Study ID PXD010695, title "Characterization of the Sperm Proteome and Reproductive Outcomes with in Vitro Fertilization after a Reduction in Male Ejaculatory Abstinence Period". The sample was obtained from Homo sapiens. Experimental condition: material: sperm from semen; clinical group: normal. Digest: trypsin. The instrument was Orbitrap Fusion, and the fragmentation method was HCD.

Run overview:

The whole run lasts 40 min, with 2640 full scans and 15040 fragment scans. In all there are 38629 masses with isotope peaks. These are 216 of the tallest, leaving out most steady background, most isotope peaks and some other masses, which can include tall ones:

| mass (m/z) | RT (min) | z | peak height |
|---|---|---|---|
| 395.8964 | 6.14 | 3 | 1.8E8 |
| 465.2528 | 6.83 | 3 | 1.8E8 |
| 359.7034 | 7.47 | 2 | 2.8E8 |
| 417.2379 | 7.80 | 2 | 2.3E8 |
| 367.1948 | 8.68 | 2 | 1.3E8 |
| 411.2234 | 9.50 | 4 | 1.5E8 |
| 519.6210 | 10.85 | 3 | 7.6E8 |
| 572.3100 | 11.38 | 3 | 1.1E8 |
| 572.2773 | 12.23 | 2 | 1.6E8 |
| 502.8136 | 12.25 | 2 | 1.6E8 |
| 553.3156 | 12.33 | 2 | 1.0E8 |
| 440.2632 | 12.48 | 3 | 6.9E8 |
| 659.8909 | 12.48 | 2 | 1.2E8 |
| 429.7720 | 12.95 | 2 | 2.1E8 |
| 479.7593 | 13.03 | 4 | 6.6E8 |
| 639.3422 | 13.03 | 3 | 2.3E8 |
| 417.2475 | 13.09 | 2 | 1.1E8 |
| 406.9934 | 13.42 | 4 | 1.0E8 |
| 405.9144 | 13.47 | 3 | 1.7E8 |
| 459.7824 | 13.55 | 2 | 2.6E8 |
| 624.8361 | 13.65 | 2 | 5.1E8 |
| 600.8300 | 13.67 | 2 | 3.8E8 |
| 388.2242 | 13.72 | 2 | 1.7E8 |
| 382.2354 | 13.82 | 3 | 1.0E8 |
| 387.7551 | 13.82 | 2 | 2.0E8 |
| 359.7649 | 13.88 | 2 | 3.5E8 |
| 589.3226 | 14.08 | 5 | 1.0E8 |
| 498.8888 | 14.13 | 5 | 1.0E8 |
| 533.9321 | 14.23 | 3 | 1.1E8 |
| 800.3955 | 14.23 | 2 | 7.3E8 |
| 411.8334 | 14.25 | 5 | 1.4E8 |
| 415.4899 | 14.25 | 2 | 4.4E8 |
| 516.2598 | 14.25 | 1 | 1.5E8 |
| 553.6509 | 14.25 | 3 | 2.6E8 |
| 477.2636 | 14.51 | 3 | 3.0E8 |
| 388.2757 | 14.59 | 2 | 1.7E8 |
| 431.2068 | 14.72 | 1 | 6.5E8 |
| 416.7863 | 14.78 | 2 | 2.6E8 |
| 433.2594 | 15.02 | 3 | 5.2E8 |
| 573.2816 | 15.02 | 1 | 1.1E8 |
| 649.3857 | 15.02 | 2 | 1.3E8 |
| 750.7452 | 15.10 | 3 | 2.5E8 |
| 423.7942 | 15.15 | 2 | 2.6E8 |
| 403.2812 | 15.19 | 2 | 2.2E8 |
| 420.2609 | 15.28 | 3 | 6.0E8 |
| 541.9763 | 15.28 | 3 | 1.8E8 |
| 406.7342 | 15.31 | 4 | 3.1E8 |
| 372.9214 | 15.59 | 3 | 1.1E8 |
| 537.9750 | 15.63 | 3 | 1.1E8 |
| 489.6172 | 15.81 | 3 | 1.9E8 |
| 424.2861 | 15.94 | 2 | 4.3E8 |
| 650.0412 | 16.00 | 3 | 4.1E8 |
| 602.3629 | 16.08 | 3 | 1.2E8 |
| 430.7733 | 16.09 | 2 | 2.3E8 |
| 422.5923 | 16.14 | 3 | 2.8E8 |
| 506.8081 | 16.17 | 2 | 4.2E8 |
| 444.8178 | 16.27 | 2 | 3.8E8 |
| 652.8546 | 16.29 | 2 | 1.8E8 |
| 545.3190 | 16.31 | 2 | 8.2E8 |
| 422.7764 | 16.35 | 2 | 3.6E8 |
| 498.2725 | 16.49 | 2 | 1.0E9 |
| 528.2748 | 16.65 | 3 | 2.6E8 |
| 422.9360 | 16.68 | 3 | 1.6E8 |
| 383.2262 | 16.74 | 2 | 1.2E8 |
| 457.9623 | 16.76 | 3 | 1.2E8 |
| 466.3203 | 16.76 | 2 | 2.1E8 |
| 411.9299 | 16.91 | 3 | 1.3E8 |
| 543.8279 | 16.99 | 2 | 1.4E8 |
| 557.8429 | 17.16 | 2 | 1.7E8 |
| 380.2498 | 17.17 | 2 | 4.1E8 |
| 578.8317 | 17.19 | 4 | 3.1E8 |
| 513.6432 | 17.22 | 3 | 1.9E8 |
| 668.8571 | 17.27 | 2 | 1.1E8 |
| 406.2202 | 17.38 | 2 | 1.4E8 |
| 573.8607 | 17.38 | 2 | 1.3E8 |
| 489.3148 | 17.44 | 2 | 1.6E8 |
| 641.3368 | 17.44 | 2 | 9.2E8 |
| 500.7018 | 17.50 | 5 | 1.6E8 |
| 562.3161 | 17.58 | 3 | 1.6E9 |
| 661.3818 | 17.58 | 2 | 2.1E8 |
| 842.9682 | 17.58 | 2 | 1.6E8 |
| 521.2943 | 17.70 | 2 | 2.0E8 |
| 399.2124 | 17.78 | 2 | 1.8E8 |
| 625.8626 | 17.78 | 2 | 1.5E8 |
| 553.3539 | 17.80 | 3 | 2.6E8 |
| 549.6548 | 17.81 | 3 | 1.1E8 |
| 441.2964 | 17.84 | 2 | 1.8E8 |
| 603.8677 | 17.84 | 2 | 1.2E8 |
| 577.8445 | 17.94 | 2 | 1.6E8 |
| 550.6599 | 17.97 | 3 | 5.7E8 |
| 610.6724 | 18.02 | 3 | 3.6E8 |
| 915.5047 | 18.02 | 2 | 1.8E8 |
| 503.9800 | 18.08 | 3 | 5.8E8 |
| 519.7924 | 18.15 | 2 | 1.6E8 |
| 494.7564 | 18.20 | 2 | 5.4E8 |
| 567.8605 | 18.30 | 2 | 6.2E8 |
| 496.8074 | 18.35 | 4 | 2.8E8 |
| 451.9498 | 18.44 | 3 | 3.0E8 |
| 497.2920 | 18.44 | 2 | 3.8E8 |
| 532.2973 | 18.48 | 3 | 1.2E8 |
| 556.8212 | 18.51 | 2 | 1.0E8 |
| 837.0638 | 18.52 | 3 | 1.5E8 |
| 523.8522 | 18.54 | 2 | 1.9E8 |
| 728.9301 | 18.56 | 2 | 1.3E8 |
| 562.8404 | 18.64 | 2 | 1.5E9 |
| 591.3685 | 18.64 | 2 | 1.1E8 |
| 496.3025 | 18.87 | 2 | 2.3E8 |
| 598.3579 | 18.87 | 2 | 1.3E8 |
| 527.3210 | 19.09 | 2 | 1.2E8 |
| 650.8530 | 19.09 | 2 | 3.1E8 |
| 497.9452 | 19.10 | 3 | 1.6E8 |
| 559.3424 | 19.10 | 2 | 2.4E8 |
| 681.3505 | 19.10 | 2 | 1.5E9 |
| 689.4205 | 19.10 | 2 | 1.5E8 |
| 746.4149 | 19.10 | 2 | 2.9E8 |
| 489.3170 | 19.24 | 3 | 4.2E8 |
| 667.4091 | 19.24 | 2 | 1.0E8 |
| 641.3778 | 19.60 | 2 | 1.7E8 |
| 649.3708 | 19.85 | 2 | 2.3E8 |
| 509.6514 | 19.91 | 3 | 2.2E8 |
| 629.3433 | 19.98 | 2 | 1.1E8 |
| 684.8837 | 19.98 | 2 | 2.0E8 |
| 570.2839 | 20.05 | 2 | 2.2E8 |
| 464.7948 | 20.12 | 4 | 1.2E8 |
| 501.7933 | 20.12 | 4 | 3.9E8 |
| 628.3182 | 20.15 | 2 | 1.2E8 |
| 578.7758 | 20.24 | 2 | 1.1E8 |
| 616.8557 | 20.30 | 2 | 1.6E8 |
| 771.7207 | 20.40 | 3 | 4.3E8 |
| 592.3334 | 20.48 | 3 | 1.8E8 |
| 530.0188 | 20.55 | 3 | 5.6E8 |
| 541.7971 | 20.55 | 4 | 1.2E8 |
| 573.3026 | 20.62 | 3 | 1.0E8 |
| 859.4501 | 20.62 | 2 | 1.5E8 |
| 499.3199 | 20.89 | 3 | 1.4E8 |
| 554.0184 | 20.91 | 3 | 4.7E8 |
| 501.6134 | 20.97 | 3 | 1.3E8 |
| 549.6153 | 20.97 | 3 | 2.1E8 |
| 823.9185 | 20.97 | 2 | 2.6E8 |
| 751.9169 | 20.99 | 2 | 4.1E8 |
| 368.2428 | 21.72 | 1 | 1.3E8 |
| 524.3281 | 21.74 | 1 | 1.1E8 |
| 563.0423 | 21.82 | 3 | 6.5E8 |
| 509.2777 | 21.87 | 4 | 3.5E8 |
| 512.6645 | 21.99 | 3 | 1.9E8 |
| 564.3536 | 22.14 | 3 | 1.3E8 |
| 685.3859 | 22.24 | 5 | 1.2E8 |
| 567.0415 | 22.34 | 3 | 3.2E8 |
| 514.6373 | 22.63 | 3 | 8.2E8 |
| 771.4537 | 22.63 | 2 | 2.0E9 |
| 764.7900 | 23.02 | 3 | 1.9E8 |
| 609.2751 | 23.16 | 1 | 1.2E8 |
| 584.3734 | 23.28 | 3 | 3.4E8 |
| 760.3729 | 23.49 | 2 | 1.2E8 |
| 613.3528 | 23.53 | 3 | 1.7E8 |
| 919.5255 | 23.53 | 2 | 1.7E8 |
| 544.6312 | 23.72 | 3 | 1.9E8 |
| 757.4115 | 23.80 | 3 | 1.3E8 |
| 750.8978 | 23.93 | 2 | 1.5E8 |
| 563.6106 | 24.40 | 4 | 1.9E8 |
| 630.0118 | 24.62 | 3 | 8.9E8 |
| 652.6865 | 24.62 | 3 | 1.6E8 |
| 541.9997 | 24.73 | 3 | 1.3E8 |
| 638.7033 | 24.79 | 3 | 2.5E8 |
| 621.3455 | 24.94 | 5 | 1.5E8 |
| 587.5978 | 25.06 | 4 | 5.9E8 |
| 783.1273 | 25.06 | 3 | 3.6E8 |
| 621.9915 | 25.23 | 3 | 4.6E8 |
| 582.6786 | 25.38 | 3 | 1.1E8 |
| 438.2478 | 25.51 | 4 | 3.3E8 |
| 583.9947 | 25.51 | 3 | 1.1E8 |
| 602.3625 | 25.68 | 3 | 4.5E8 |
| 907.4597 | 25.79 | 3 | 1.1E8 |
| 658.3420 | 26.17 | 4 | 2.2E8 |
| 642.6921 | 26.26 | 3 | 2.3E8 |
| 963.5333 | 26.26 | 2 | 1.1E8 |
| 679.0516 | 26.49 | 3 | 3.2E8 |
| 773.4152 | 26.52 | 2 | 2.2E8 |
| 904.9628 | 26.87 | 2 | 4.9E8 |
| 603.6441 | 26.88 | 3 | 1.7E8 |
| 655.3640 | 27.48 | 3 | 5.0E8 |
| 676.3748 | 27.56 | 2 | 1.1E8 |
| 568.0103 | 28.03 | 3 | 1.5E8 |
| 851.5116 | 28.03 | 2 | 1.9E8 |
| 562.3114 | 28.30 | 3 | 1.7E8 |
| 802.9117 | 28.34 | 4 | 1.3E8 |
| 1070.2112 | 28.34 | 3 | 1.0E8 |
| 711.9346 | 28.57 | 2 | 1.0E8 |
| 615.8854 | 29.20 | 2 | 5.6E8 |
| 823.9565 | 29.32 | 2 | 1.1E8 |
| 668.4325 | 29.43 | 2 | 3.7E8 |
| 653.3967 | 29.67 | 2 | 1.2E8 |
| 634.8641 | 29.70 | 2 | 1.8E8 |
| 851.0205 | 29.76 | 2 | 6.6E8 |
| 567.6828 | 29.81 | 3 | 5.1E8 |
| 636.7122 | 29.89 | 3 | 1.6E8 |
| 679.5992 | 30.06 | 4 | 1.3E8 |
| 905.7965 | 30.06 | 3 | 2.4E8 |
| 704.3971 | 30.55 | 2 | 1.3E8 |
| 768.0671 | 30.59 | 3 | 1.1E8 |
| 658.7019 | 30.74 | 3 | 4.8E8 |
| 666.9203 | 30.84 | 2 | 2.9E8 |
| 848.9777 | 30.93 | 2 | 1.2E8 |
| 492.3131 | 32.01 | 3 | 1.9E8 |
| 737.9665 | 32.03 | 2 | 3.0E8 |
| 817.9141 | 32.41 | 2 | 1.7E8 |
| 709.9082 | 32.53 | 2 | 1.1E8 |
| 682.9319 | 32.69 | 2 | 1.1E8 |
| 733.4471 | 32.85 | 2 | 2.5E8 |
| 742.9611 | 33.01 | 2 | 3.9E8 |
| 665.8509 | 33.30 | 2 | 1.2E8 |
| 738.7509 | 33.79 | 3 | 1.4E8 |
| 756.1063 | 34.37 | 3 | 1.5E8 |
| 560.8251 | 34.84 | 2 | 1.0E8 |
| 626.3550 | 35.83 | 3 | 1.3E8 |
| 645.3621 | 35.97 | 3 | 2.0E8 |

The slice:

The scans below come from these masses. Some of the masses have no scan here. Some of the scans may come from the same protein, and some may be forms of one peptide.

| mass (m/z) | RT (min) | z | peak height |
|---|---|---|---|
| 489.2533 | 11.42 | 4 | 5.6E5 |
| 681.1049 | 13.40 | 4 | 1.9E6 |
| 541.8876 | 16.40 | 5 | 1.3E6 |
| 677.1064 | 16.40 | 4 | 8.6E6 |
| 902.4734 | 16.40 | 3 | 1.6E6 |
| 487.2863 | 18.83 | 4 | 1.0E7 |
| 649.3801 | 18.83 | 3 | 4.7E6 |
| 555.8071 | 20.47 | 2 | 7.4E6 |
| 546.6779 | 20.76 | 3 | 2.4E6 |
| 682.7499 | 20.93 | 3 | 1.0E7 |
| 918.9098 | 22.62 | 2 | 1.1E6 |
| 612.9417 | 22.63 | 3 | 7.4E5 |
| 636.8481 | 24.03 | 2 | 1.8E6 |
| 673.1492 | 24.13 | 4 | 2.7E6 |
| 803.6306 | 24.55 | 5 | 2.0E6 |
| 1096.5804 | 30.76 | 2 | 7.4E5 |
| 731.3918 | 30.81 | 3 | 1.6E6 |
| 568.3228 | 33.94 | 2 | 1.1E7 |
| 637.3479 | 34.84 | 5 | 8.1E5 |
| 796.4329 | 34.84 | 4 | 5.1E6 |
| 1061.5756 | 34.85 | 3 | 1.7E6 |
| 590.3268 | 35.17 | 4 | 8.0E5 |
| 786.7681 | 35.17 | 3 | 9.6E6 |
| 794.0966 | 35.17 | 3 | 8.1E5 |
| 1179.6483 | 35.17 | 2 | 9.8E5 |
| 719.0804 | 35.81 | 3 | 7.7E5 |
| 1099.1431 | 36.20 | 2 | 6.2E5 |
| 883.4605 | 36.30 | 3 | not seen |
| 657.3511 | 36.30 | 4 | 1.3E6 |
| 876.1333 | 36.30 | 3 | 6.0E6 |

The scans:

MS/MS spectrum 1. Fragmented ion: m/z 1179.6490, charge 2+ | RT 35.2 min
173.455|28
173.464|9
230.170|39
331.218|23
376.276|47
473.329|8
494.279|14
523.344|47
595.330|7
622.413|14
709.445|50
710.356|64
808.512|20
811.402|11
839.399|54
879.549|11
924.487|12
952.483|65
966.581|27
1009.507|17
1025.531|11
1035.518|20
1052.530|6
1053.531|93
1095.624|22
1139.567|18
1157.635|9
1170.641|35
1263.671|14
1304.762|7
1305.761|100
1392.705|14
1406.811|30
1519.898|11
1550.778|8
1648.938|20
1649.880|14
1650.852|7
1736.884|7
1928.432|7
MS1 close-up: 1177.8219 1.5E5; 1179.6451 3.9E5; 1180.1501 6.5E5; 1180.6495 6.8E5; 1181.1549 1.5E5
Best match: (+229.16)-TYTDELTPIESAVSVFK(+229.16) - very high, 99%
Protein: NADH dehydrogenase [ubiquinone] iron-sulfur protein 3, mitochondrial (NDUFS3, O75489)
Peak annotations: cleaved tag at 230.170 | b1 at 331.218 | y1 at 376.276 | b2 at 494.279 | y2 at 523.344 | b3 at 595.330 | y3 at 622.413 | y4 at 709.445 | b4 at 710.356 | y5 at 808.512 | a5 at 811.402 | b5 at 839.399 | y6 at 879.549 | y15-NH3++ at 924.487 | b6 at 952.483 | y7 at 966.581 | a7 at 1025.531 | b7-H2O at 1035.518 | b7 at 1053.531 | y8 at 1095.624 | p-H2O++ at 1170.641 | b9 at 1263.671 | y10 at 1305.761 | b10 at 1392.705 | y11 at 1406.811 | y12 at 1519.898 | b12 at 1550.778 | y13 at 1648.938 | b14 at 1736.884

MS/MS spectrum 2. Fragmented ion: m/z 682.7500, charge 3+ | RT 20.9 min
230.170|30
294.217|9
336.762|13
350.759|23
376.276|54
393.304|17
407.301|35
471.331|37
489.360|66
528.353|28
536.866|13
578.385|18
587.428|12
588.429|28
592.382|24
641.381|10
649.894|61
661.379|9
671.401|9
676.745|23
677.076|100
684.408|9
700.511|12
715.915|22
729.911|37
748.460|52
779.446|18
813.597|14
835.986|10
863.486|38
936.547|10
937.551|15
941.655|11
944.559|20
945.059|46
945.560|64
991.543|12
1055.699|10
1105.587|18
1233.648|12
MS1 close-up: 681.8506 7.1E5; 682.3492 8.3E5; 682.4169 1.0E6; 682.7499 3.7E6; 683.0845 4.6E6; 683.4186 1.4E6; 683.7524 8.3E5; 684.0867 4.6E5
Best match: (+229.16)-K(+229.16)LIQNQDC(+57.02)VLK(+229.16) - very high, 99%
Protein: Coiled-coil domain-containing protein 136 (CCDC136, Q96JN2)
Peak annotations: cleaved tag at 230.170 | b1++ at 294.217 | b2++ at 350.759 | y1 at 376.276 | b3++ at 407.301 | b4++ at 471.331 | y2 at 489.360 | b5++ at 528.353 | b1 at 587.428 | y3 at 588.429 | b6++ at 592.382 | b7-NH3++ at 641.381 | b7++ at 649.894 | p-H2O+++ at 676.745 | p-NH3+++ at 677.076 | b2 at 700.511 | b8++ at 729.911 | y4 at 748.460 | b9++ at 779.446 | b3 at 813.597 | b10++ at 835.986 | y5 at 863.486 | b4 at 941.655 | y6 at 991.543 | b5 at 1055.699 | y7 at 1105.587 | y8 at 1233.648

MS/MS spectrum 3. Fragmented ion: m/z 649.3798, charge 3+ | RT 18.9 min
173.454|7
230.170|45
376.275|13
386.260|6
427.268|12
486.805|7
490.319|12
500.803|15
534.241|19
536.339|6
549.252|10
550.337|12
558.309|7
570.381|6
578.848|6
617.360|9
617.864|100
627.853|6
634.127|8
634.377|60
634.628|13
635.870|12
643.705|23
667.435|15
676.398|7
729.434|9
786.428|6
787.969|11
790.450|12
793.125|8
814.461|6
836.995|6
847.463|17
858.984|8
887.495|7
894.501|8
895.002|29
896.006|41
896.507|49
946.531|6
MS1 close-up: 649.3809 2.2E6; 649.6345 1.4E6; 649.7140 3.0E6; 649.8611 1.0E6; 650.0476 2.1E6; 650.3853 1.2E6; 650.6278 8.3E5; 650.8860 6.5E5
Best match: (+229.16)-HK(+229.16)EFVGNWNK(+229.16) - very high, 99%
Protein: Lactadherin (MFGE8, Q08431)
Peak annotations: cleaved tag at 230.170 | y1 at 376.275 | b3++ at 427.268 | y2 at 490.319 | b4++ at 500.803 | b5++ at 550.337 | b6++ at 578.848 | internal K(+229.16)EF at 634.377 | b7++ at 635.870 | p-NH3+++ at 643.705 | y3 at 676.398 | y5 at 847.463 | y6 at 946.531

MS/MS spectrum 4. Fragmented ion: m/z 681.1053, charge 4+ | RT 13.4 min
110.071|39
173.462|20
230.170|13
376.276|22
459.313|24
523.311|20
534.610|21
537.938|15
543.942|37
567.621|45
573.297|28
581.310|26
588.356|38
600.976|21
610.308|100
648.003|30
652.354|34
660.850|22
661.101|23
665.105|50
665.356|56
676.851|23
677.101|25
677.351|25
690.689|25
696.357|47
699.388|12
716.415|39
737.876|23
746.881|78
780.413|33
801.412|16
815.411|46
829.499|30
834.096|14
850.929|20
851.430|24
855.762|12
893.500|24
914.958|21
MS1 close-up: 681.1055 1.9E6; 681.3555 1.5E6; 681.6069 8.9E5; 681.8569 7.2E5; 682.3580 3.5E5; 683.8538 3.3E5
Best match: (+229.16)-ESNEK(+229.16)DTETHAQLQEM(+15.99)K(+229.16) - very high, 99%
Protein: Coiled-coil domain-containing protein 136 (CCDC136, Q96JN2)
Peak annotations: Imm-H at 110.071 | cleaved tag at 230.170 | y1 at 376.276 | y2-CH4SO at 459.313 | y2 at 523.311 | b10+++ at 543.942 | b11+++ at 567.621 | b6++ at 581.310 | y3-CH4SO at 588.356 | b12+++ at 610.308 | b13+++ at 648.003 | y3 at 652.354 | p-CH4SO++++ at 665.105 | p-CH4SO++++ 13C at 665.356 | p-NH3++++ at 676.851 | p-NH3++++ 13C at 677.101 | p-NH3++++ 13C2 at 677.351 | b14+++ at 690.689 | b8++ at 696.357 | y4-CH4SO at 716.415 | b9-H2O++ at 737.876 | b9++ at 746.881 | y4 at 780.413 | b10++ at 815.411 | y5-CH4SO at 829.499 | b11++ at 850.929 | b11++ 13C at 851.430 | y5 at 893.500 | b12++ at 914.958

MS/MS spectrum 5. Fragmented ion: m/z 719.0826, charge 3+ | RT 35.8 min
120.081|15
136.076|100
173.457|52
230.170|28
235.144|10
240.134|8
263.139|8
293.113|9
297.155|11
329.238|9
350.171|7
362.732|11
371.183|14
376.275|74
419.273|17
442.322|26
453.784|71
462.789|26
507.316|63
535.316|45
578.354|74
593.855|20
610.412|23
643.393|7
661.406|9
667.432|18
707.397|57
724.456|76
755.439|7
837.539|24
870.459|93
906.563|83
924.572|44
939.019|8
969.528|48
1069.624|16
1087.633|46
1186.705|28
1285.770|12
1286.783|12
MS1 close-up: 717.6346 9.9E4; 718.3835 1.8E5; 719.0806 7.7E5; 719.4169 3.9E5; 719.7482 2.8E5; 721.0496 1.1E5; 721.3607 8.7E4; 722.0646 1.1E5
Best match: (+229.16)-VLPAGGISYVVYEAMK(+229.16) - very high, 99%
Protein: Mitochondrial carrier protein SCaMC-3L (SLC25A41, Q8N5S1)
Peak annotations: Imm-Y at 136.076 | cleaved tag at 230.170 | internal YV-CO at 235.144 | internal YV at 263.139 | internal YE at 293.113 | b1 at 329.238 | internal SYV at 350.171 | y1 at 376.275 | b2 at 442.322 | y2 at 507.316 | y3 at 578.354 | b4 at 610.412 | b5 at 667.432 | y4 at 707.397 | b6 at 724.456 | b7 at 837.539 | y5 at 870.459 | b8-H2O at 906.563 | b8 at 924.572 | y6 at 969.528 | b9-H2O at 1069.624 | b9 at 1087.633 | b10 at 1186.705 | b11 at 1285.770 | b11 13C at 1286.783

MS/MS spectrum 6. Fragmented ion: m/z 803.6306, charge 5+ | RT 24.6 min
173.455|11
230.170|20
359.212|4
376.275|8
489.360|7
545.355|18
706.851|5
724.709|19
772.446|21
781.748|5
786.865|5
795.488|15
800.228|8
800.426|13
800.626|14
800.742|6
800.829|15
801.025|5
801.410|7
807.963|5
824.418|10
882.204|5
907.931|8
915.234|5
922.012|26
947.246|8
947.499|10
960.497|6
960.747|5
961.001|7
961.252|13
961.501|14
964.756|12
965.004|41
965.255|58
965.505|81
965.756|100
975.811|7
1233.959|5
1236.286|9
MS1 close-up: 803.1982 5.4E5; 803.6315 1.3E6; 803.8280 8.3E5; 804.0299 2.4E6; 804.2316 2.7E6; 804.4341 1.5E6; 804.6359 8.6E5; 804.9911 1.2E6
Best match: (+229.16)-EFK(+229.16)EC(+57.02)MEC(+57.02)LEK(+229.16)PMAPQNDK(+229.16)NEIK(+229.16) - high, 90%
Protein: Coiled-coil domain-containing protein 136 (CCDC136, Q96JN2)
Peak annotations: cleaved tag at 230.170 | b1 at 359.212 | y1 at 376.275 | y2 at 489.360 | y5++ at 545.355 | b7++ at 706.851 | b11+++ at 724.709 | y9++ at 772.446 | b8++ at 786.865 | p-NH3^5 at 800.228 | p-NH3^5 13C at 800.426 | p-NH3^5 13C2 at 800.626 | b13+++ at 800.742 | p-NH3^5 13C3 at 800.829 | y10++ at 807.963 | b14+++ at 824.418 | b10++ at 907.931 | y12++ at 922.012 | b18+++ at 975.811

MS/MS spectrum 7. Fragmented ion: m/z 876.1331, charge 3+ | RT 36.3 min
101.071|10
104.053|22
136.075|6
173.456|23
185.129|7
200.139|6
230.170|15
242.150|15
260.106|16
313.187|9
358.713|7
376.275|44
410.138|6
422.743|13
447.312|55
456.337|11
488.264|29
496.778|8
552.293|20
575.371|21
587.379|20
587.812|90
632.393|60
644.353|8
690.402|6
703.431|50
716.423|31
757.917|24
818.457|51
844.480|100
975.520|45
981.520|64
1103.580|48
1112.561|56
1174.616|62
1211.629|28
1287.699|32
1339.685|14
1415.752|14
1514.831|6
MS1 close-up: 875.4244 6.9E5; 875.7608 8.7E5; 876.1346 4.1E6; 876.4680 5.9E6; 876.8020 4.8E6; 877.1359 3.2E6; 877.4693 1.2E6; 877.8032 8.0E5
Best match: (+229.16)-LLMEQMQALQVMYDAGQAK(+229.16) - very high, 99%
Protein: Coiled-coil domain-containing protein 136 (CCDC136, Q96JN2)
Peak annotations: Imm-Q at 101.071 | Imm-M at 104.053 | Imm-Y at 136.075 | internal AL at 185.129 | cleaved tag at 230.170 | internal LQ at 242.150 | internal QM at 260.106 | internal QAL at 313.187 | y1 at 376.275 | internal MYD at 410.138 | y2 at 447.312 | b2 at 456.337 | y3 at 575.371 | b3 at 587.379 | y4 at 632.393 | y5 at 703.431 | b4 at 716.423 | y6 at 818.457 | b5 at 844.480 | b6 at 975.520 | y7 at 981.520 | b7 at 1103.580 | y8 at 1112.561 | b8 at 1174.616 | y9 at 1211.629 | b9 at 1287.699 | y10 at 1339.685 | b10 at 1415.752 | b11 at 1514.831

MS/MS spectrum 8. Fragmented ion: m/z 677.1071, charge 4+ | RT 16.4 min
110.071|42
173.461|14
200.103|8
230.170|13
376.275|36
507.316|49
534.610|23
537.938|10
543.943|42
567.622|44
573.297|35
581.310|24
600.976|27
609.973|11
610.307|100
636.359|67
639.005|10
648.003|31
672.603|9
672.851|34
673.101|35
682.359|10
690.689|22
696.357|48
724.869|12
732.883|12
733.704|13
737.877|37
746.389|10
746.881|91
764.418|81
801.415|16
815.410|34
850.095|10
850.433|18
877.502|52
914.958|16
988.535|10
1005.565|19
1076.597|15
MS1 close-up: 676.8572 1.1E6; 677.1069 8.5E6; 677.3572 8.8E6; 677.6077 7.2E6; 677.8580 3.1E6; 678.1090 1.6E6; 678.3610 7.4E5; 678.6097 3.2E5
Compared with scan 4, this peptide measures about 15.99 Da lighter. Shared peaks include that scan's b10++, b10+++, b11+++, b12++, b12+++, b13+++, b14+++ and y1. Moved by the same mass: that scan's y2 to 507.316, y3 to 636.359, y4 to 764.418, y5 to 877.502.
Best match: (+229.16)-ESNEK(+229.16)DTETHAQLQEMK(+229.16) - very high, 99%
Protein: Coiled-coil domain-containing protein 136 (CCDC136, Q96JN2)
Peak annotations: Imm-H at 110.071 | internal AQ at 200.103 | cleaved tag at 230.170 | y1 at 376.275 | y2 at 507.316 | b10+++ at 543.943 | b11+++ at 567.622 | b6++ at 581.310 | b12+++ at 610.307 | y3 at 636.359 | b13+++ at 648.003 | p-H2O++++ at 672.603 | p-NH3++++ at 672.851 | p-NH3++++ 13C at 673.101 | b14+++ at 690.689 | b8++ at 696.357 | b15+++ at 733.704 | b9-H2O++ at 737.877 | b9++ at 746.881 | y4 at 764.418 | b10++ at 815.410 | y5 at 877.502 | b12++ at 914.958 | y6-NH3 at 988.535 | y6 at 1005.565 | y7 at 1076.597

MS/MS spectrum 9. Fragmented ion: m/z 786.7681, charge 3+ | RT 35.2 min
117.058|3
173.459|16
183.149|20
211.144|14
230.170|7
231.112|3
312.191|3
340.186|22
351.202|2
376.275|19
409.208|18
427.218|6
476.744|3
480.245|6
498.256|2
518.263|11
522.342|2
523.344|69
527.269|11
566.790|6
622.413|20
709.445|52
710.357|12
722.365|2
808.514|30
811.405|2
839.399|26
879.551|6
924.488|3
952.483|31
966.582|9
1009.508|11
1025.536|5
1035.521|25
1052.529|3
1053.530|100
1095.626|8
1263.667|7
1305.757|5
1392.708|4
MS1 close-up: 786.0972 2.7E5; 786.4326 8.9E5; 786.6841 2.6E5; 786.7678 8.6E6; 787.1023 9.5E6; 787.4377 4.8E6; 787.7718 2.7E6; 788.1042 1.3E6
The same neutral mass as scan 1, at another charge and at about the same time. The peaks in common include that scan's y2, y3, y4, y5, y6, y7, y8 and y10.
Best match: (+229.16)-TYTDELTPIESAVSVFK(+229.16) - very high, 99%
Protein: NADH dehydrogenase [ubiquinone] iron-sulfur protein 3, mitochondrial (NDUFS3, O75489)
Peak annotations: internal PI-CO at 183.149 | internal PI at 211.144 | cleaved tag at 230.170 | internal LTP at 312.191 | internal PIE at 340.186 | y1 at 376.275 | internal PIES at 427.218 | internal PIESA at 498.256 | y2 at 523.344 | y3 at 622.413 | y4 at 709.445 | b4 at 710.357 | y5 at 808.514 | a5 at 811.405 | b5 at 839.399 | y6 at 879.551 | y15-NH3++ at 924.488 | b6 at 952.483 | y7 at 966.582 | a7 at 1025.536 | b7-H2O at 1035.521 | b7 at 1053.530 | y8 at 1095.626 | b9 at 1263.667 | y10 at 1305.757 | b10 at 1392.708

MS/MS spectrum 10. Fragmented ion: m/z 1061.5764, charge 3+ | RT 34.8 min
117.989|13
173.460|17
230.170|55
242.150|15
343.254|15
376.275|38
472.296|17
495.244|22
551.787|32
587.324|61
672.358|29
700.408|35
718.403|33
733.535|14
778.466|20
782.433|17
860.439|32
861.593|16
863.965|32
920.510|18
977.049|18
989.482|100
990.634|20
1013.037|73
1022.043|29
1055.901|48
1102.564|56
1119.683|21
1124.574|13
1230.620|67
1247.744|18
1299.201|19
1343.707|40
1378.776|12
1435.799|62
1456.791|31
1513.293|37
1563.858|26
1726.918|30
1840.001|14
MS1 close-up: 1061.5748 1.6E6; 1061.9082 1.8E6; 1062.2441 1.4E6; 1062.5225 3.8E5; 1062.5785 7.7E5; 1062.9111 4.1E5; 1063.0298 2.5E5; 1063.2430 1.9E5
Best match: (+229.16)-LEDLC(+57.02)ELQLLYQGMQEEQK(+229.16)K(+229.16) - very high, 99%
Protein: Coiled-coil domain-containing protein 136 (CCDC136, Q96JN2)
Peak annotations: cleaved tag at 230.170 | internal LQ at 242.150 | b1 at 343.254 | y1 at 376.275 | b2 at 472.296 | b3 at 587.324 | b4 at 700.408 | y8++ at 718.403 | y2 at 733.535 | y9++ at 782.433 | b5 at 860.439 | y3 at 861.593 | y10++ at 863.965 | y11++ at 920.510 | y12++ at 977.049 | b6 at 989.482 | y4 at 990.634 | p-NH3+++ at 1055.901 | b7 at 1102.564 | y5 at 1119.683 | b8 at 1230.620 | y6 at 1247.744 | b9 at 1343.707 | y7 at 1378.776 | y8 at 1435.799 | b10 at 1456.791 | y9 at 1563.858 | y10 at 1726.918 | y11 at 1840.001

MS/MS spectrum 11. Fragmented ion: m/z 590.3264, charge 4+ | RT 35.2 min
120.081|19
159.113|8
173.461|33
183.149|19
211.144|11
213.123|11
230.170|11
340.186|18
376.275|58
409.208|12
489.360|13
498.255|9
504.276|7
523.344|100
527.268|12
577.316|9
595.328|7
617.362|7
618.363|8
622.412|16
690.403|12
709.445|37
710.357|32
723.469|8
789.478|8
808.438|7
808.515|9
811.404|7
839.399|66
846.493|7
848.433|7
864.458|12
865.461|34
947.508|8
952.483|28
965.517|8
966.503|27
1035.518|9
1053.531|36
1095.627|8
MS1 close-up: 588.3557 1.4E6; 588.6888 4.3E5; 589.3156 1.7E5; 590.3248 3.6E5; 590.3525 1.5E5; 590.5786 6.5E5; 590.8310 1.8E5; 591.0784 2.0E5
The same neutral mass as scan 9, at another charge and at about the same time. The peaks in common include that scan's b6, b7, y1, y2, y3, y4, y5 and y8.
Best match: (+229.16)-TYTDELTPIESAVSVFK(+229.16) - very high, 99%
Protein: NADH dehydrogenase [ubiquinone] iron-sulfur protein 3, mitochondrial (NDUFS3, O75489)
Peak annotations: Imm-F at 120.081 | internal PI-CO at 183.149 | internal PI at 211.144 | cleaved tag at 230.170 | internal PIE at 340.186 | y1 at 376.275 | internal PIESA at 498.255 | y2 at 523.344 | b3-H2O at 577.316 | b3 at 595.328 | y3 at 622.412 | y4 at 709.445 | b4 at 710.357 | y5 at 808.515 | a5 at 811.404 | b5 at 839.399 | b6 at 952.483 | b7-H2O at 1035.518 | b7 at 1053.531 | y8 at 1095.627

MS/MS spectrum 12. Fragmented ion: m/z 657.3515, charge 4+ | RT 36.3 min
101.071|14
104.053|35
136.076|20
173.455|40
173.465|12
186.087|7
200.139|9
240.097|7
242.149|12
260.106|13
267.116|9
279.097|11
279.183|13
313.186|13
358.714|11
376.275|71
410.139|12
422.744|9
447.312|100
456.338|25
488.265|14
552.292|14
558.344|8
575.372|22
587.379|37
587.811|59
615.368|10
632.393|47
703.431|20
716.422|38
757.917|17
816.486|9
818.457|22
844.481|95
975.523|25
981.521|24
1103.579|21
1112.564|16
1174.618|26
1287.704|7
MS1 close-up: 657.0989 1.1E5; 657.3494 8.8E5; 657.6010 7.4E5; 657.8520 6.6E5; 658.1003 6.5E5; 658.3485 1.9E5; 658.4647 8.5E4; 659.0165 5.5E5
The same neutral mass as scan 7, in a different charge state and at about the same time. Recurring here: that scan's y1, y2, y3, y4, y5, y6, y7 and y8.
Best match: (+229.16)-LLMEQMQALQVMYDAGQAK(+229.16) - very high, 99%
Protein: Coiled-coil domain-containing protein 136 (CCDC136, Q96JN2)
Peak annotations: Imm-Q at 101.071 | Imm-M at 104.053 | Imm-Y at 136.076 | internal GQ at 186.087 | internal LQ at 242.149 | internal QM at 260.106 | internal YD at 279.097 | internal QAL at 313.186 | y1 at 376.275 | internal MYD at 410.139 | y2 at 447.312 | b2 at 456.338 | y3-NH3 at 558.344 | y3 at 575.372 | b3 at 587.379 | y4-NH3 at 615.368 | y4 at 632.393 | y5 at 703.431 | b4 at 716.422 | a5 at 816.486 | y6 at 818.457 | b5 at 844.481 | b6 at 975.523 | y7 at 981.521 | b7 at 1103.579 | y8 at 1112.564 | b8 at 1174.618 | b9 at 1287.704

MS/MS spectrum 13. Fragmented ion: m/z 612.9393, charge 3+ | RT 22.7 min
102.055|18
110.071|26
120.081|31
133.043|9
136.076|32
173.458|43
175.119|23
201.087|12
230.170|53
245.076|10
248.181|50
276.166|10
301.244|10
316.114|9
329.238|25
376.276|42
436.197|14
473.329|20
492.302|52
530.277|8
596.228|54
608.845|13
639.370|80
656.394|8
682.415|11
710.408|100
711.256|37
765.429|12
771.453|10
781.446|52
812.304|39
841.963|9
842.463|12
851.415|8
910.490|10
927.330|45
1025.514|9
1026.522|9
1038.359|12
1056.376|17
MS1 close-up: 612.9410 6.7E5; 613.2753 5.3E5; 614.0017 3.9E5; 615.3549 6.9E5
Best match: (+229.16)-VYFAAEDTDC(+57.02)C(+57.02)TR - very high, 99%
Protein: Phospholipid scramblase 1 (PLSCR1, O15162)
Peak annotations: Imm-E at 102.055 | Imm-F at 120.081 | Imm-C(cam) at 133.043 | Imm-Y at 136.076 | y1 at 175.119 | internal AE at 201.087 | cleaved tag at 230.170 | internal ED at 245.076 | y2 at 276.166 | a1 at 301.244 | internal AED at 316.114 | b1 at 329.238 | y3 at 436.197 | b2 at 492.302 | y4 at 596.228 | b3 at 639.370 | a4 at 682.415 | b4 at 710.408 | y5 at 711.256 | b5 at 781.446 | y6 at 812.304 | b6 at 910.490 | y7 at 927.330 | b7 at 1025.514 | b7 13C at 1026.522 | y8-H2O at 1038.359 | y8 at 1056.376

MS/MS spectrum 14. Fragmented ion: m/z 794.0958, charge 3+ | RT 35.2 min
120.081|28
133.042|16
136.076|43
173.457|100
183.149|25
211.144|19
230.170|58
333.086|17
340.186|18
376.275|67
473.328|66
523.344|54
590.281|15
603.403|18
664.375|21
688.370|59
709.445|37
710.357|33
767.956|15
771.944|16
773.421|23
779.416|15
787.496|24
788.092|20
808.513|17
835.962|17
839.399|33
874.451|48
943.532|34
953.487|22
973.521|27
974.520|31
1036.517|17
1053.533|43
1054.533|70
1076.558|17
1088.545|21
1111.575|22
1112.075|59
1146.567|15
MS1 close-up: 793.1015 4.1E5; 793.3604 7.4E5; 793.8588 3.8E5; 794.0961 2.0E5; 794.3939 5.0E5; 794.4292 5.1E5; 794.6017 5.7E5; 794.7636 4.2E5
Best match: (+229.16)-TYTDELTPIESAVSVFK(+229.16) and a sodium ion in place of a proton (+21.982 Da), position not fixed by the fragments - low, 40%
Protein: NADH dehydrogenase [ubiquinone] iron-sulfur protein 3, mitochondrial (NDUFS3, O75489), if the peptide is right
Peak annotations: Imm-F at 120.081 | Imm-Y at 136.076 | cleaved tag at 230.170 | y1 at 376.275 | y2 at 523.344 | y10++ at 664.375 | y4 at 709.445 | b4 at 710.357 | p-H2O+++ at 788.092 | y5 at 808.513 | y13++ at 835.962 | b5 at 839.399 | b7 at 1053.533

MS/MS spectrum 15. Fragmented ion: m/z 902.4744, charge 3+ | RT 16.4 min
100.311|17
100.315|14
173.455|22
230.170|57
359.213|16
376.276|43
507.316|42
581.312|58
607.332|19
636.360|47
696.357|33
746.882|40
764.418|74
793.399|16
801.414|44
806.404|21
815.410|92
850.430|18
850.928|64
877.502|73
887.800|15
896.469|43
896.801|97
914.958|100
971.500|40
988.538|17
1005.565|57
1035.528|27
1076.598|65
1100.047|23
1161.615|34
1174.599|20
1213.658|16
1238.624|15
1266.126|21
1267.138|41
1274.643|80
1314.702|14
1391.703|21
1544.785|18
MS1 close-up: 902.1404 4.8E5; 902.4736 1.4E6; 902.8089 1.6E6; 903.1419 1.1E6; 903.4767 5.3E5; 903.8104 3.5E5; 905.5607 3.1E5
Same neutral mass as scan 8, at another charge and at about the same time. The peaks in common include scan 8's b12++, y1, y2, y3, y4, y5, y6 and y7.
Best match: (+229.16)-ESNEK(+229.16)DTETHAQLQEMK(+229.16) - very high, 99%
Protein: Coiled-coil domain-containing protein 136 (CCDC136, Q96JN2)
Peak annotations: cleaved tag at 230.170 | b1 at 359.213 | y1 at 376.276 | y2 at 507.316 | b6++ at 581.312 | y8++ at 607.332 | y3 at 636.360 | b8++ at 696.357 | b9++ at 746.882 | y4 at 764.418 | b10-H2O++ at 806.404 | b10++ at 815.410 | b11++ at 850.928 | y5 at 877.502 | p-H2O+++ at 896.469 | p-NH3+++ at 896.801 | b12++ at 914.958 | b13++ at 971.500 | y6-NH3 at 988.538 | y6 at 1005.565 | b14++ at 1035.528 | y7 at 1076.598 | b15++ at 1100.047 | b6 at 1161.615 | y8 at 1213.658 | y9 at 1314.702 | b8 at 1391.703 | y11 at 1544.785

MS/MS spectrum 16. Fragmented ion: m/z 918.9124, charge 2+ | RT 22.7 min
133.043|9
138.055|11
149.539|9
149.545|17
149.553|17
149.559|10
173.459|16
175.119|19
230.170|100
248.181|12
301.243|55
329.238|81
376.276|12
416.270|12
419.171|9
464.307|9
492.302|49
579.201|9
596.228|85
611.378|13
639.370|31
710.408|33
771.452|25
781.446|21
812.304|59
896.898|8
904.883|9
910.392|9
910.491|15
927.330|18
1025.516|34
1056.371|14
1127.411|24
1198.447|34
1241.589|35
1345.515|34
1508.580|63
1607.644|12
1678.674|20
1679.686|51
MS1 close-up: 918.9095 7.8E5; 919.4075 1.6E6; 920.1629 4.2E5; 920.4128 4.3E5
The same neutral mass as scan 13, in a different charge state and at about the same time. Shared peaks include that scan's b5, b6, b7, y1, y4, y6, y7 and y8.
Best match: (+229.16)-VYFAAEDTDC(+57.02)C(+57.02)TR - very high, 99%
Protein: Phospholipid scramblase 1 (PLSCR1, O15162)
Peak annotations: Imm-C(cam) at 133.043 | y1 at 175.119 | cleaved tag at 230.170 | a1 at 301.243 | b1 at 329.238 | y3-NH3 at 419.171 | a2 at 464.307 | b2 at 492.302 | y4-NH3 at 579.201 | y4 at 596.228 | a3 at 611.378 | b3 at 639.370 | b4 at 710.408 | b5 at 781.446 | y6 at 812.304 | p-NH3++ at 910.392 | b6 at 910.491 | y7 at 927.330 | b7 at 1025.516 | y8 at 1056.371 | y9 at 1127.411 | y10 at 1198.447 | b9 at 1241.589 | y11 at 1345.515 | y12 at 1508.580

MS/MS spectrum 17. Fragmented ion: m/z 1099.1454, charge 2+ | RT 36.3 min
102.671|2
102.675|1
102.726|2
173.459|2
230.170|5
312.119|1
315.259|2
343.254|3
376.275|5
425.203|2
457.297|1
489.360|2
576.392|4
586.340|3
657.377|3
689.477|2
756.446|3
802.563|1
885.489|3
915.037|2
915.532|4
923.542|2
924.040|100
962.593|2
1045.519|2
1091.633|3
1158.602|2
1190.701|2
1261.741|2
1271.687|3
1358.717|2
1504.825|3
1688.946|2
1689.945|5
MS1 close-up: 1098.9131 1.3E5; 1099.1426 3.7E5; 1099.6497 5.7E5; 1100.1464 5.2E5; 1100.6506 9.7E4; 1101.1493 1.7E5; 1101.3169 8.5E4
Best match: not identified

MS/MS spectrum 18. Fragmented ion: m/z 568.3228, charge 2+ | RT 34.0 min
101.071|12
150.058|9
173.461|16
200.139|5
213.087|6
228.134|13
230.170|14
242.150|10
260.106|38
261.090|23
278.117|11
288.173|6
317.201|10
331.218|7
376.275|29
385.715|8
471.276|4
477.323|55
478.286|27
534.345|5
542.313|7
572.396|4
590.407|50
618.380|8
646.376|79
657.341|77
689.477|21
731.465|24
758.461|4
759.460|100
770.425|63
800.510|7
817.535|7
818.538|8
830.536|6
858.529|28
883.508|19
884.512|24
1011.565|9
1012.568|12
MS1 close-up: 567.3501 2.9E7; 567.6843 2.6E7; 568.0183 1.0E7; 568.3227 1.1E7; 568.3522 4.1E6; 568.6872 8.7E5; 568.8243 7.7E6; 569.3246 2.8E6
Best match: (+229.16)-TFPALVQM - very high, 99%
Protein: Cilia- and flagella-associated protein 43 (CFAP43, Q8NDM7)
Peak annotations: Imm-Q at 101.071 | y1 at 150.058 | cleaved tag at 230.170 | y2-H2O at 260.106 | y2-NH3 at 261.090 | y2 at 278.117 | b1 at 331.218 | b2 at 478.286 | a4 at 618.380 | b4 at 646.376 | a5 at 731.465 | b5 at 759.460 | a6 at 830.536 | b6 at 858.529
Probable second peptide in the scan: (+229.16)-SPGADLLQVLTK(+229.16) (3+), giving y1 at 376.275 | b3 at 471.276 | y2 at 477.323 | b4 at 542.313 | y3 at 590.407 | b5 at 657.341 | y4 at 689.477 | b6 at 770.425 | y5 at 817.535 | b7 at 883.508 | b8 at 1011.565

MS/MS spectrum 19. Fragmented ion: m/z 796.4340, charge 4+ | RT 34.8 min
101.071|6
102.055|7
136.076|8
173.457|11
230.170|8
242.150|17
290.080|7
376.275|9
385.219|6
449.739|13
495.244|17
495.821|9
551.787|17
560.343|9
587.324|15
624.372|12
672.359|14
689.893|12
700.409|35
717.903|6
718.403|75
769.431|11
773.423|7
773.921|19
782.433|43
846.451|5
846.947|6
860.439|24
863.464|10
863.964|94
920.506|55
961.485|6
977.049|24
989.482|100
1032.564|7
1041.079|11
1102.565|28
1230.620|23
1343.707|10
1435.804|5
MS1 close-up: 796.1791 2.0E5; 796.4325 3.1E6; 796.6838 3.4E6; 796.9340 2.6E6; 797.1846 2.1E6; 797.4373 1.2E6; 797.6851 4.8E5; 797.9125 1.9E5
The same neutral mass as scan 10, at another charge and at about the same time. Recurring here: that scan's b9, y1, y8, y8++, y9++, y10++, y11++ and y12++.
Best match: (+229.16)-LEDLC(+57.02)ELQLLYQGMQEEQK(+229.16)K(+229.16) - very high, 99%
Protein: Coiled-coil domain-containing protein 136 (CCDC136, Q96JN2)
Peak annotations: Imm-Q at 101.071 | Imm-E at 102.055 | Imm-Y at 136.076 | cleaved tag at 230.170 | internal LQ at 242.150 | internal C(+57.02)E at 290.080 | y1 at 376.275 | y4++ at 495.821 | y5++ at 560.343 | b3 at 587.324 | y6++ at 624.372 | y7++ at 689.893 | b4 at 700.409 | y8++ at 718.403 | y9-H2O++ at 773.423 | y9-NH3++ at 773.921 | y9++ at 782.433 | b5 at 860.439 | y10++ at 863.964 | y11++ at 920.506 | a6 at 961.485 | y12++ at 977.049 | b6 at 989.482 | y13-NH3++ at 1032.564 | y13++ at 1041.079 | b7 at 1102.565 | b8 at 1230.620 | b9 at 1343.707 | y8 at 1435.804

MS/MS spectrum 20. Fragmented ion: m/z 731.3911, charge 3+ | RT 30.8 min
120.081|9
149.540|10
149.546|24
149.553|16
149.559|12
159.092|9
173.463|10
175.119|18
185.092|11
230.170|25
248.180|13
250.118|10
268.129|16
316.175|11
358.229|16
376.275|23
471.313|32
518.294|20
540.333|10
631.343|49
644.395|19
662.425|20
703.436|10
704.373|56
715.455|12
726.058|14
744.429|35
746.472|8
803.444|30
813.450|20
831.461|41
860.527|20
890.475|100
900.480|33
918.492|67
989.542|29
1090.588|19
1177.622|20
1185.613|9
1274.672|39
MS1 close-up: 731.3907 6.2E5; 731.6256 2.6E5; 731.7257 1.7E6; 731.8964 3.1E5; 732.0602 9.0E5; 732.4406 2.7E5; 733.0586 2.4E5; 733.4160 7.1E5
Best match: (+229.16)-QLC(+57.02)LSSPSTVSVWTIER - very high, 99%
Protein: Cilia- and flagella-associated protein 43 (CFAP43, Q8NDM7)
Peak annotations: Imm-W at 159.092 | y1 at 175.119 | internal SP at 185.092 | cleaved tag at 230.170 | b1 at 358.229 | b2 at 471.313 | y4 at 518.294 | b3 at 631.343 | y5 at 704.373 | b4 at 744.429 | y6 at 803.444 | b5-H2O at 813.450 | b5 at 831.461 | y7 at 890.475 | b6-H2O at 900.480 | b6 at 918.492 | y8 at 989.542 | y9 at 1090.588 | y10 at 1177.622 | b9-H2O at 1185.613 | y11 at 1274.672

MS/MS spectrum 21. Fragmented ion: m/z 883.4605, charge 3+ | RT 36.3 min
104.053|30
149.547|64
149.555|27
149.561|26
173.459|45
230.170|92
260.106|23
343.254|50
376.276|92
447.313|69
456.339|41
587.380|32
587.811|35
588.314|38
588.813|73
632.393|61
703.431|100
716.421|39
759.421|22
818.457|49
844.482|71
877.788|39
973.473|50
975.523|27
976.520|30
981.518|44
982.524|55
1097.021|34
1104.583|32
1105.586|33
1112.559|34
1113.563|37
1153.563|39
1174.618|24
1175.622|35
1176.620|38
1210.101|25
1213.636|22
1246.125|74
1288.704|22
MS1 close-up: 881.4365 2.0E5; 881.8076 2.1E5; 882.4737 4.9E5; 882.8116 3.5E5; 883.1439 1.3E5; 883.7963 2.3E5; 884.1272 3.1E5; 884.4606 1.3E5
Best match: not identified

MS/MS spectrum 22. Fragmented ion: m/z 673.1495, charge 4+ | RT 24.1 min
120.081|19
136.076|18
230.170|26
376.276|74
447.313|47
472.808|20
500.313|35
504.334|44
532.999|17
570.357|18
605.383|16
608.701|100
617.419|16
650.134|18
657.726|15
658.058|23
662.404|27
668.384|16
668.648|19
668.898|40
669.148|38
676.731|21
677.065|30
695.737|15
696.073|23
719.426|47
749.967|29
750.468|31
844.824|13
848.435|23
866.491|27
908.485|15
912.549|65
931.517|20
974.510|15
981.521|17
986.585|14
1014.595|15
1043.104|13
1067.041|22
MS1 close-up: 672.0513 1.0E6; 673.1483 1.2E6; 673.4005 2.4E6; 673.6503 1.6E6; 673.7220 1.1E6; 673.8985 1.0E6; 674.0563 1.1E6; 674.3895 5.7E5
Best match: (+229.16)-K(+229.16)YYK(+229.16)VEPLDFGGTQK(+229.16) - very high, 99%
Protein: Beta-hexosaminidase subunit beta (HEXB, P07686)
Peak annotations: Imm-F at 120.081 | Imm-Y at 136.076 | cleaved tag at 230.170 | y1 at 376.276 | b6+++ at 500.313 | y2 at 504.334 | b8+++ at 570.357 | y3 at 605.383 | b9+++ at 608.701 | b10+++ at 657.726 | b10+++ 13C at 658.058 | y4 at 662.404 | p-H2O++++ at 668.648 | p-NH3++++ at 668.898 | p-NH3++++ 13C at 669.148 | b11+++ at 676.731 | b11+++ 13C at 677.065 | b12+++ at 695.737 | b12+++ 13C at 696.073 | y5 at 719.426 | b6++ at 749.967 | b6++ 13C at 750.468 | y6 at 866.491 | b9++ at 912.549 | y7 at 981.521 | b11++ at 1014.595 | b12++ at 1043.104

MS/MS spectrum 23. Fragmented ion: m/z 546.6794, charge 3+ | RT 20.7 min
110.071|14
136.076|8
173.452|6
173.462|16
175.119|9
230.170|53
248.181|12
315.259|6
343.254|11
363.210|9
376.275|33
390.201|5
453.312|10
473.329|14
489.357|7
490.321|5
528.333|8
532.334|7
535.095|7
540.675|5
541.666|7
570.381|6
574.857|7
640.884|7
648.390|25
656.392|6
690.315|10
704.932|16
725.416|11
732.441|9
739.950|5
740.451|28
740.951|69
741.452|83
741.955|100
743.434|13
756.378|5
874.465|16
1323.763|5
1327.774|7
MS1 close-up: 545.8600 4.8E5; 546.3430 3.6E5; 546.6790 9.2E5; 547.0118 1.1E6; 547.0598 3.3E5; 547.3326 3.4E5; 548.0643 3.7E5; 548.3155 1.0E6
Best match: (+229.16)-LFNETAK(+229.16)K(+229.16) - high, 90%
Protein: Small kinetochore-associated protein (KNSTRN, Q9Y448)
Peak annotations: cleaved tag at 230.170 | a1 at 315.259 | b1 at 343.254 | y1 at 376.275 | y4++ at 453.312 | b2 at 490.321 | p-H2O+++ at 540.675 | y6++ at 574.857 | y7++ at 648.390

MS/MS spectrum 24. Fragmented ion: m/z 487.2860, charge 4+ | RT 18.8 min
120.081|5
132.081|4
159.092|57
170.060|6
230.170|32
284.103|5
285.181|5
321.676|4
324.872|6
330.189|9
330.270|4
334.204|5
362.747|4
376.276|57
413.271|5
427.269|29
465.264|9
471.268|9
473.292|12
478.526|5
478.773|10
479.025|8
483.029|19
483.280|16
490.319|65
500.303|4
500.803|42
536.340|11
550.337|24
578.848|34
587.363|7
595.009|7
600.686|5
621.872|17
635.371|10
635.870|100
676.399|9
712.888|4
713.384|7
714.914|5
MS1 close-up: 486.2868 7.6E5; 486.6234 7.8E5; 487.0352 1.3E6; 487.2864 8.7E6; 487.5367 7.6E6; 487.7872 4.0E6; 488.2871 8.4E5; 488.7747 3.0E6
Same neutral mass as scan 3, in a different charge state and at about the same time. The peaks in common include that scan's b3++, b4++, b5++, b6++, b7++, y1, y2 and y3.
Best match: (+229.16)-HK(+229.16)EFVGNWNK(+229.16) - very high, 99%
Protein: Lactadherin (MFGE8, Q08431)
Peak annotations: Imm-F at 120.081 | Imm-W at 159.092 | cleaved tag at 230.170 | b3+++ at 285.181 | y3-NH3++ at 330.189 | b4+++ at 334.204 | b2++ at 362.747 | y1 at 376.276 | b3++ at 427.269 | y2-NH3 at 473.292 | p-NH3++++ at 483.029 | p-NH3++++ 13C at 483.280 | y2 at 490.319 | b4++ at 500.803 | b5++ at 550.337 | b6++ at 578.848 | b7++ at 635.870 | y3 at 676.399

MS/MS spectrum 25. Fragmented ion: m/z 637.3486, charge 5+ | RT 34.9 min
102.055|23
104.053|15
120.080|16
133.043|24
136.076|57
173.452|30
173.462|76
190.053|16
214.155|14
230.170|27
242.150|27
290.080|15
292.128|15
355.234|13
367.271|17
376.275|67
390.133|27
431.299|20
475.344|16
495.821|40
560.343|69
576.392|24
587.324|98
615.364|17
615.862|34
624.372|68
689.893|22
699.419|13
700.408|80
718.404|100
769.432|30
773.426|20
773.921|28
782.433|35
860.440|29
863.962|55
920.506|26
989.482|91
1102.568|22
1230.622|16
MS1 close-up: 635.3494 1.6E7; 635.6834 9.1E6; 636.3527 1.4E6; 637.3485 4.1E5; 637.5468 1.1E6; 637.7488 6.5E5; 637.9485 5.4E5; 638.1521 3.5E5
Same neutral mass as scan 19, in a different charge state and at about the same time. Shared peaks include that scan's y4++, y5++, y6++, y7++, y8++, y9++, y10++ and y11++.
Best match: (+229.16)-LEDLC(+57.02)ELQLLYQGMQEEQK(+229.16)K(+229.16) - very high, 99%
Protein: Coiled-coil domain-containing protein 136 (CCDC136, Q96JN2)
Peak annotations: Imm-E at 102.055 | Imm-M at 104.053 | Imm-C(cam) at 133.043 | Imm-Y at 136.076 | internal LQ-CO at 214.155 | cleaved tag at 230.170 | internal LQ at 242.150 | internal C(+57.02)E at 290.080 | internal YQ at 292.128 | internal LQL at 355.234 | y2++ at 367.271 | y1 at 376.275 | y3++ at 431.299 | y4++ at 495.821 | y5++ at 560.343 | b3 at 587.324 | y6-H2O++ at 615.364 | y6-NH3++ at 615.862 | y6++ at 624.372 | y7++ at 689.893 | b4 at 700.408 | y8++ at 718.404 | y9-H2O++ at 773.426 | y9-NH3++ at 773.921 | y9++ at 782.433 | b5 at 860.440 | y10++ at 863.962 | y11++ at 920.506 | b6 at 989.482 | b7 at 1102.568 | b8 at 1230.622

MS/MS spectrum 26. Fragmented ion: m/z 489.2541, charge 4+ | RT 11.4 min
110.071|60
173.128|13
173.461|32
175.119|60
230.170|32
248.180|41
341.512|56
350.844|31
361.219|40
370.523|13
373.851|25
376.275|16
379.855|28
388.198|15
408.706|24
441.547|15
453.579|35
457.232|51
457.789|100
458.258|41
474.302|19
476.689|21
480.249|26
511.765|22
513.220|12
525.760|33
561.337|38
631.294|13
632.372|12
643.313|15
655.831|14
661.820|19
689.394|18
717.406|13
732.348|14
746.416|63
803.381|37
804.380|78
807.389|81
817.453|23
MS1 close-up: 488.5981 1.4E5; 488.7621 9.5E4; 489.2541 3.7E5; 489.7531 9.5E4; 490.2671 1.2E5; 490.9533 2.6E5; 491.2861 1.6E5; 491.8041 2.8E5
Best match: (+229.16)-ERDEGPHSAGGASLSVR - very high, 99%
Protein: Cilia- and flagella-associated protein 43 (CFAP43, Q8NDM7)
Peak annotations: Imm-H at 110.071 | y1 at 175.119 | cleaved tag at 230.170 | b7+++ at 350.844 | y3 at 361.219 | b8+++ at 379.855 | b5++ at 408.706 | b11+++ at 441.547 | b6++ at 457.232 | y4 at 474.302 | b7++ at 525.760 | y5 at 561.337 | y6 at 632.372 | b11++ at 661.820 | y7 at 689.394 | y8 at 746.416 | y9 at 817.453

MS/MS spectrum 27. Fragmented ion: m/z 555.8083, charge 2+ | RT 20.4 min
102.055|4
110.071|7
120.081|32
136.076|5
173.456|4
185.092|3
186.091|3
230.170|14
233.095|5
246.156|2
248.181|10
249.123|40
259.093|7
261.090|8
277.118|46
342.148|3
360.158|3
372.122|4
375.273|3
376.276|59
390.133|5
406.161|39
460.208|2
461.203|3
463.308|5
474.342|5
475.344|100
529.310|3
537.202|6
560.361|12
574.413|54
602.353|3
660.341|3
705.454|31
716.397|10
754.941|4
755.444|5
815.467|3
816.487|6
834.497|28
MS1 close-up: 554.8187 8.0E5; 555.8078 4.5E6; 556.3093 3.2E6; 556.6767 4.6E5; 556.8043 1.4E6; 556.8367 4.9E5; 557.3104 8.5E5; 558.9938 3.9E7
Best match: FEEMVVK(+229.16) - very high, 98%
Protein: Coiled-coil domain-containing protein 136 (CCDC136, Q96JN2)
Peak annotations: Imm-E at 102.055 | Imm-F at 120.081 | cleaved tag at 230.170 | internal EM-CO at 233.095 | a2 at 249.123 | internal EE at 259.093 | internal EM at 261.090 | b2 at 277.118 | internal EMV-H2O at 342.148 | internal EMV at 360.158 | internal EEM-H2O at 372.122 | y1 at 376.276 | internal EEM at 390.133 | b3 at 406.161 | y2 at 475.344 | b4 at 537.202 | y3 at 574.413 | y4 at 705.454 | y5-H2O at 816.487 | y5 at 834.497

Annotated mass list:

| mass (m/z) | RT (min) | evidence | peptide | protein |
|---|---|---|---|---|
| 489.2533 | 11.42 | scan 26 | (+229.16)-ERDEGPHSAGGASLSVR | CFAP43 |
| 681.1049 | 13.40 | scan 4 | (+229.16)-ESNEK(+229.16)DTETHAQLQEM(+15.99)K(+229.16) | CCDC136 |
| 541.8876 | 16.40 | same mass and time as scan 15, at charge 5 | (+229.16)-ESNEK(+229.16)DTETHAQLQEMK(+229.16) | CCDC136 |
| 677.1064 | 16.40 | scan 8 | (+229.16)-ESNEK(+229.16)DTETHAQLQEMK(+229.16) | CCDC136 |
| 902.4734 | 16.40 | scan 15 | (+229.16)-ESNEK(+229.16)DTETHAQLQEMK(+229.16) | CCDC136 |
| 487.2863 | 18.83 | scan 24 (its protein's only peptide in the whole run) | (+229.16)-HK(+229.16)EFVGNWNK(+229.16) | MFGE8 (rests on one peptide) |
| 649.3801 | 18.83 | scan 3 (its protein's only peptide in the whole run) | (+229.16)-HK(+229.16)EFVGNWNK(+229.16) | MFGE8 (rests on one peptide) |
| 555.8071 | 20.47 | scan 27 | FEEMVVK(+229.16) | CCDC136 |
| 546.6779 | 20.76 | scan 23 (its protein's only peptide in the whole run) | (+229.16)-LFNETAK(+229.16)K(+229.16) | KNSTRN (rests on one peptide) |
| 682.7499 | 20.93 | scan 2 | (+229.16)-K(+229.16)LIQNQDC(+57.02)VLK(+229.16) | CCDC136 |
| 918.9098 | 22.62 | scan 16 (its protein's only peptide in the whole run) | (+229.16)-VYFAAEDTDC(+57.02)C(+57.02)TR | PLSCR1 (rests on one peptide) |
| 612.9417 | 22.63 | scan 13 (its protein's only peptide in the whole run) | (+229.16)-VYFAAEDTDC(+57.02)C(+57.02)TR | PLSCR1 (rests on one peptide) |
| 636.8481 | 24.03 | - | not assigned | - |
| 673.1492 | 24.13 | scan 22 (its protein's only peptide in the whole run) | (+229.16)-K(+229.16)YYK(+229.16)VEPLDFGGTQK(+229.16) | HEXB (rests on one peptide) |
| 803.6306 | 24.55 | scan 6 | (+229.16)-EFK(+229.16)EC(+57.02)MEC(+57.02)LEK(+229.16)PMAPQNDK(+229.16)NEIK(+229.16) | CCDC136 |
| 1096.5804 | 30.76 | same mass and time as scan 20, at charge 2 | (+229.16)-QLC(+57.02)LSSPSTVSVWTIER | CFAP43 |
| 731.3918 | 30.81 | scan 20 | (+229.16)-QLC(+57.02)LSSPSTVSVWTIER | CFAP43 |
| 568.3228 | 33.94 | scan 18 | (+229.16)-TFPALVQM | CFAP43 |
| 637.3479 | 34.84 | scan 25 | (+229.16)-LEDLC(+57.02)ELQLLYQGMQEEQK(+229.16)K(+229.16) | CCDC136 |
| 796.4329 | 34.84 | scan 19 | (+229.16)-LEDLC(+57.02)ELQLLYQGMQEEQK(+229.16)K(+229.16) | CCDC136 |
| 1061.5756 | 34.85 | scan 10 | (+229.16)-LEDLC(+57.02)ELQLLYQGMQEEQK(+229.16)K(+229.16) | CCDC136 |
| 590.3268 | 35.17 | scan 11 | (+229.16)-TYTDELTPIESAVSVFK(+229.16) | NDUFS3 |
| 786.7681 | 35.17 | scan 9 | (+229.16)-TYTDELTPIESAVSVFK(+229.16) | NDUFS3 |
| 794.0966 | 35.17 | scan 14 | (+229.16)-TYTDELTPIESAVSVFK(+229.16) and a sodium ion in place of a proton (+21.982 Da), position not fixed by the fragments (only a guess) | NDUFS3, if the peptide is right |
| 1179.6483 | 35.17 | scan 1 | (+229.16)-TYTDELTPIESAVSVFK(+229.16) | NDUFS3 |
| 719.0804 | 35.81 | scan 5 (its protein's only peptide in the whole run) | (+229.16)-VLPAGGISYVVYEAMK(+229.16) | SLC25A41 (rests on one peptide) |
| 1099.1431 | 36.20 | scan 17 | not assigned | - |
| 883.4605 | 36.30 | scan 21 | not assigned | - |
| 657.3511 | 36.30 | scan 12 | (+229.16)-LLMEQMQALQVMYDAGQAK(+229.16) | CCDC136 |
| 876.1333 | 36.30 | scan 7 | (+229.16)-LLMEQMQALQVMYDAGQAK(+229.16) | CCDC136 |

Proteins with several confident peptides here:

- Scans 2, 4, 6, 7, 8, 10, 12, 15, 19, 25 and 27: 6 peptides of Coiled-coil domain-containing protein 136 (CCDC136, Q96JN2). These scans cover residues 469-485, 608-637, 680-698, 849-855 and 901-923 of its 1154 residues.
- Scans 18, 20 and 26: 3 peptides of Cilia- and flagella-associated protein 43 (CFAP43, Q8NDM7). These scans cover residues 6-22, 169-185 and 1658-1665 of its 1665 residues.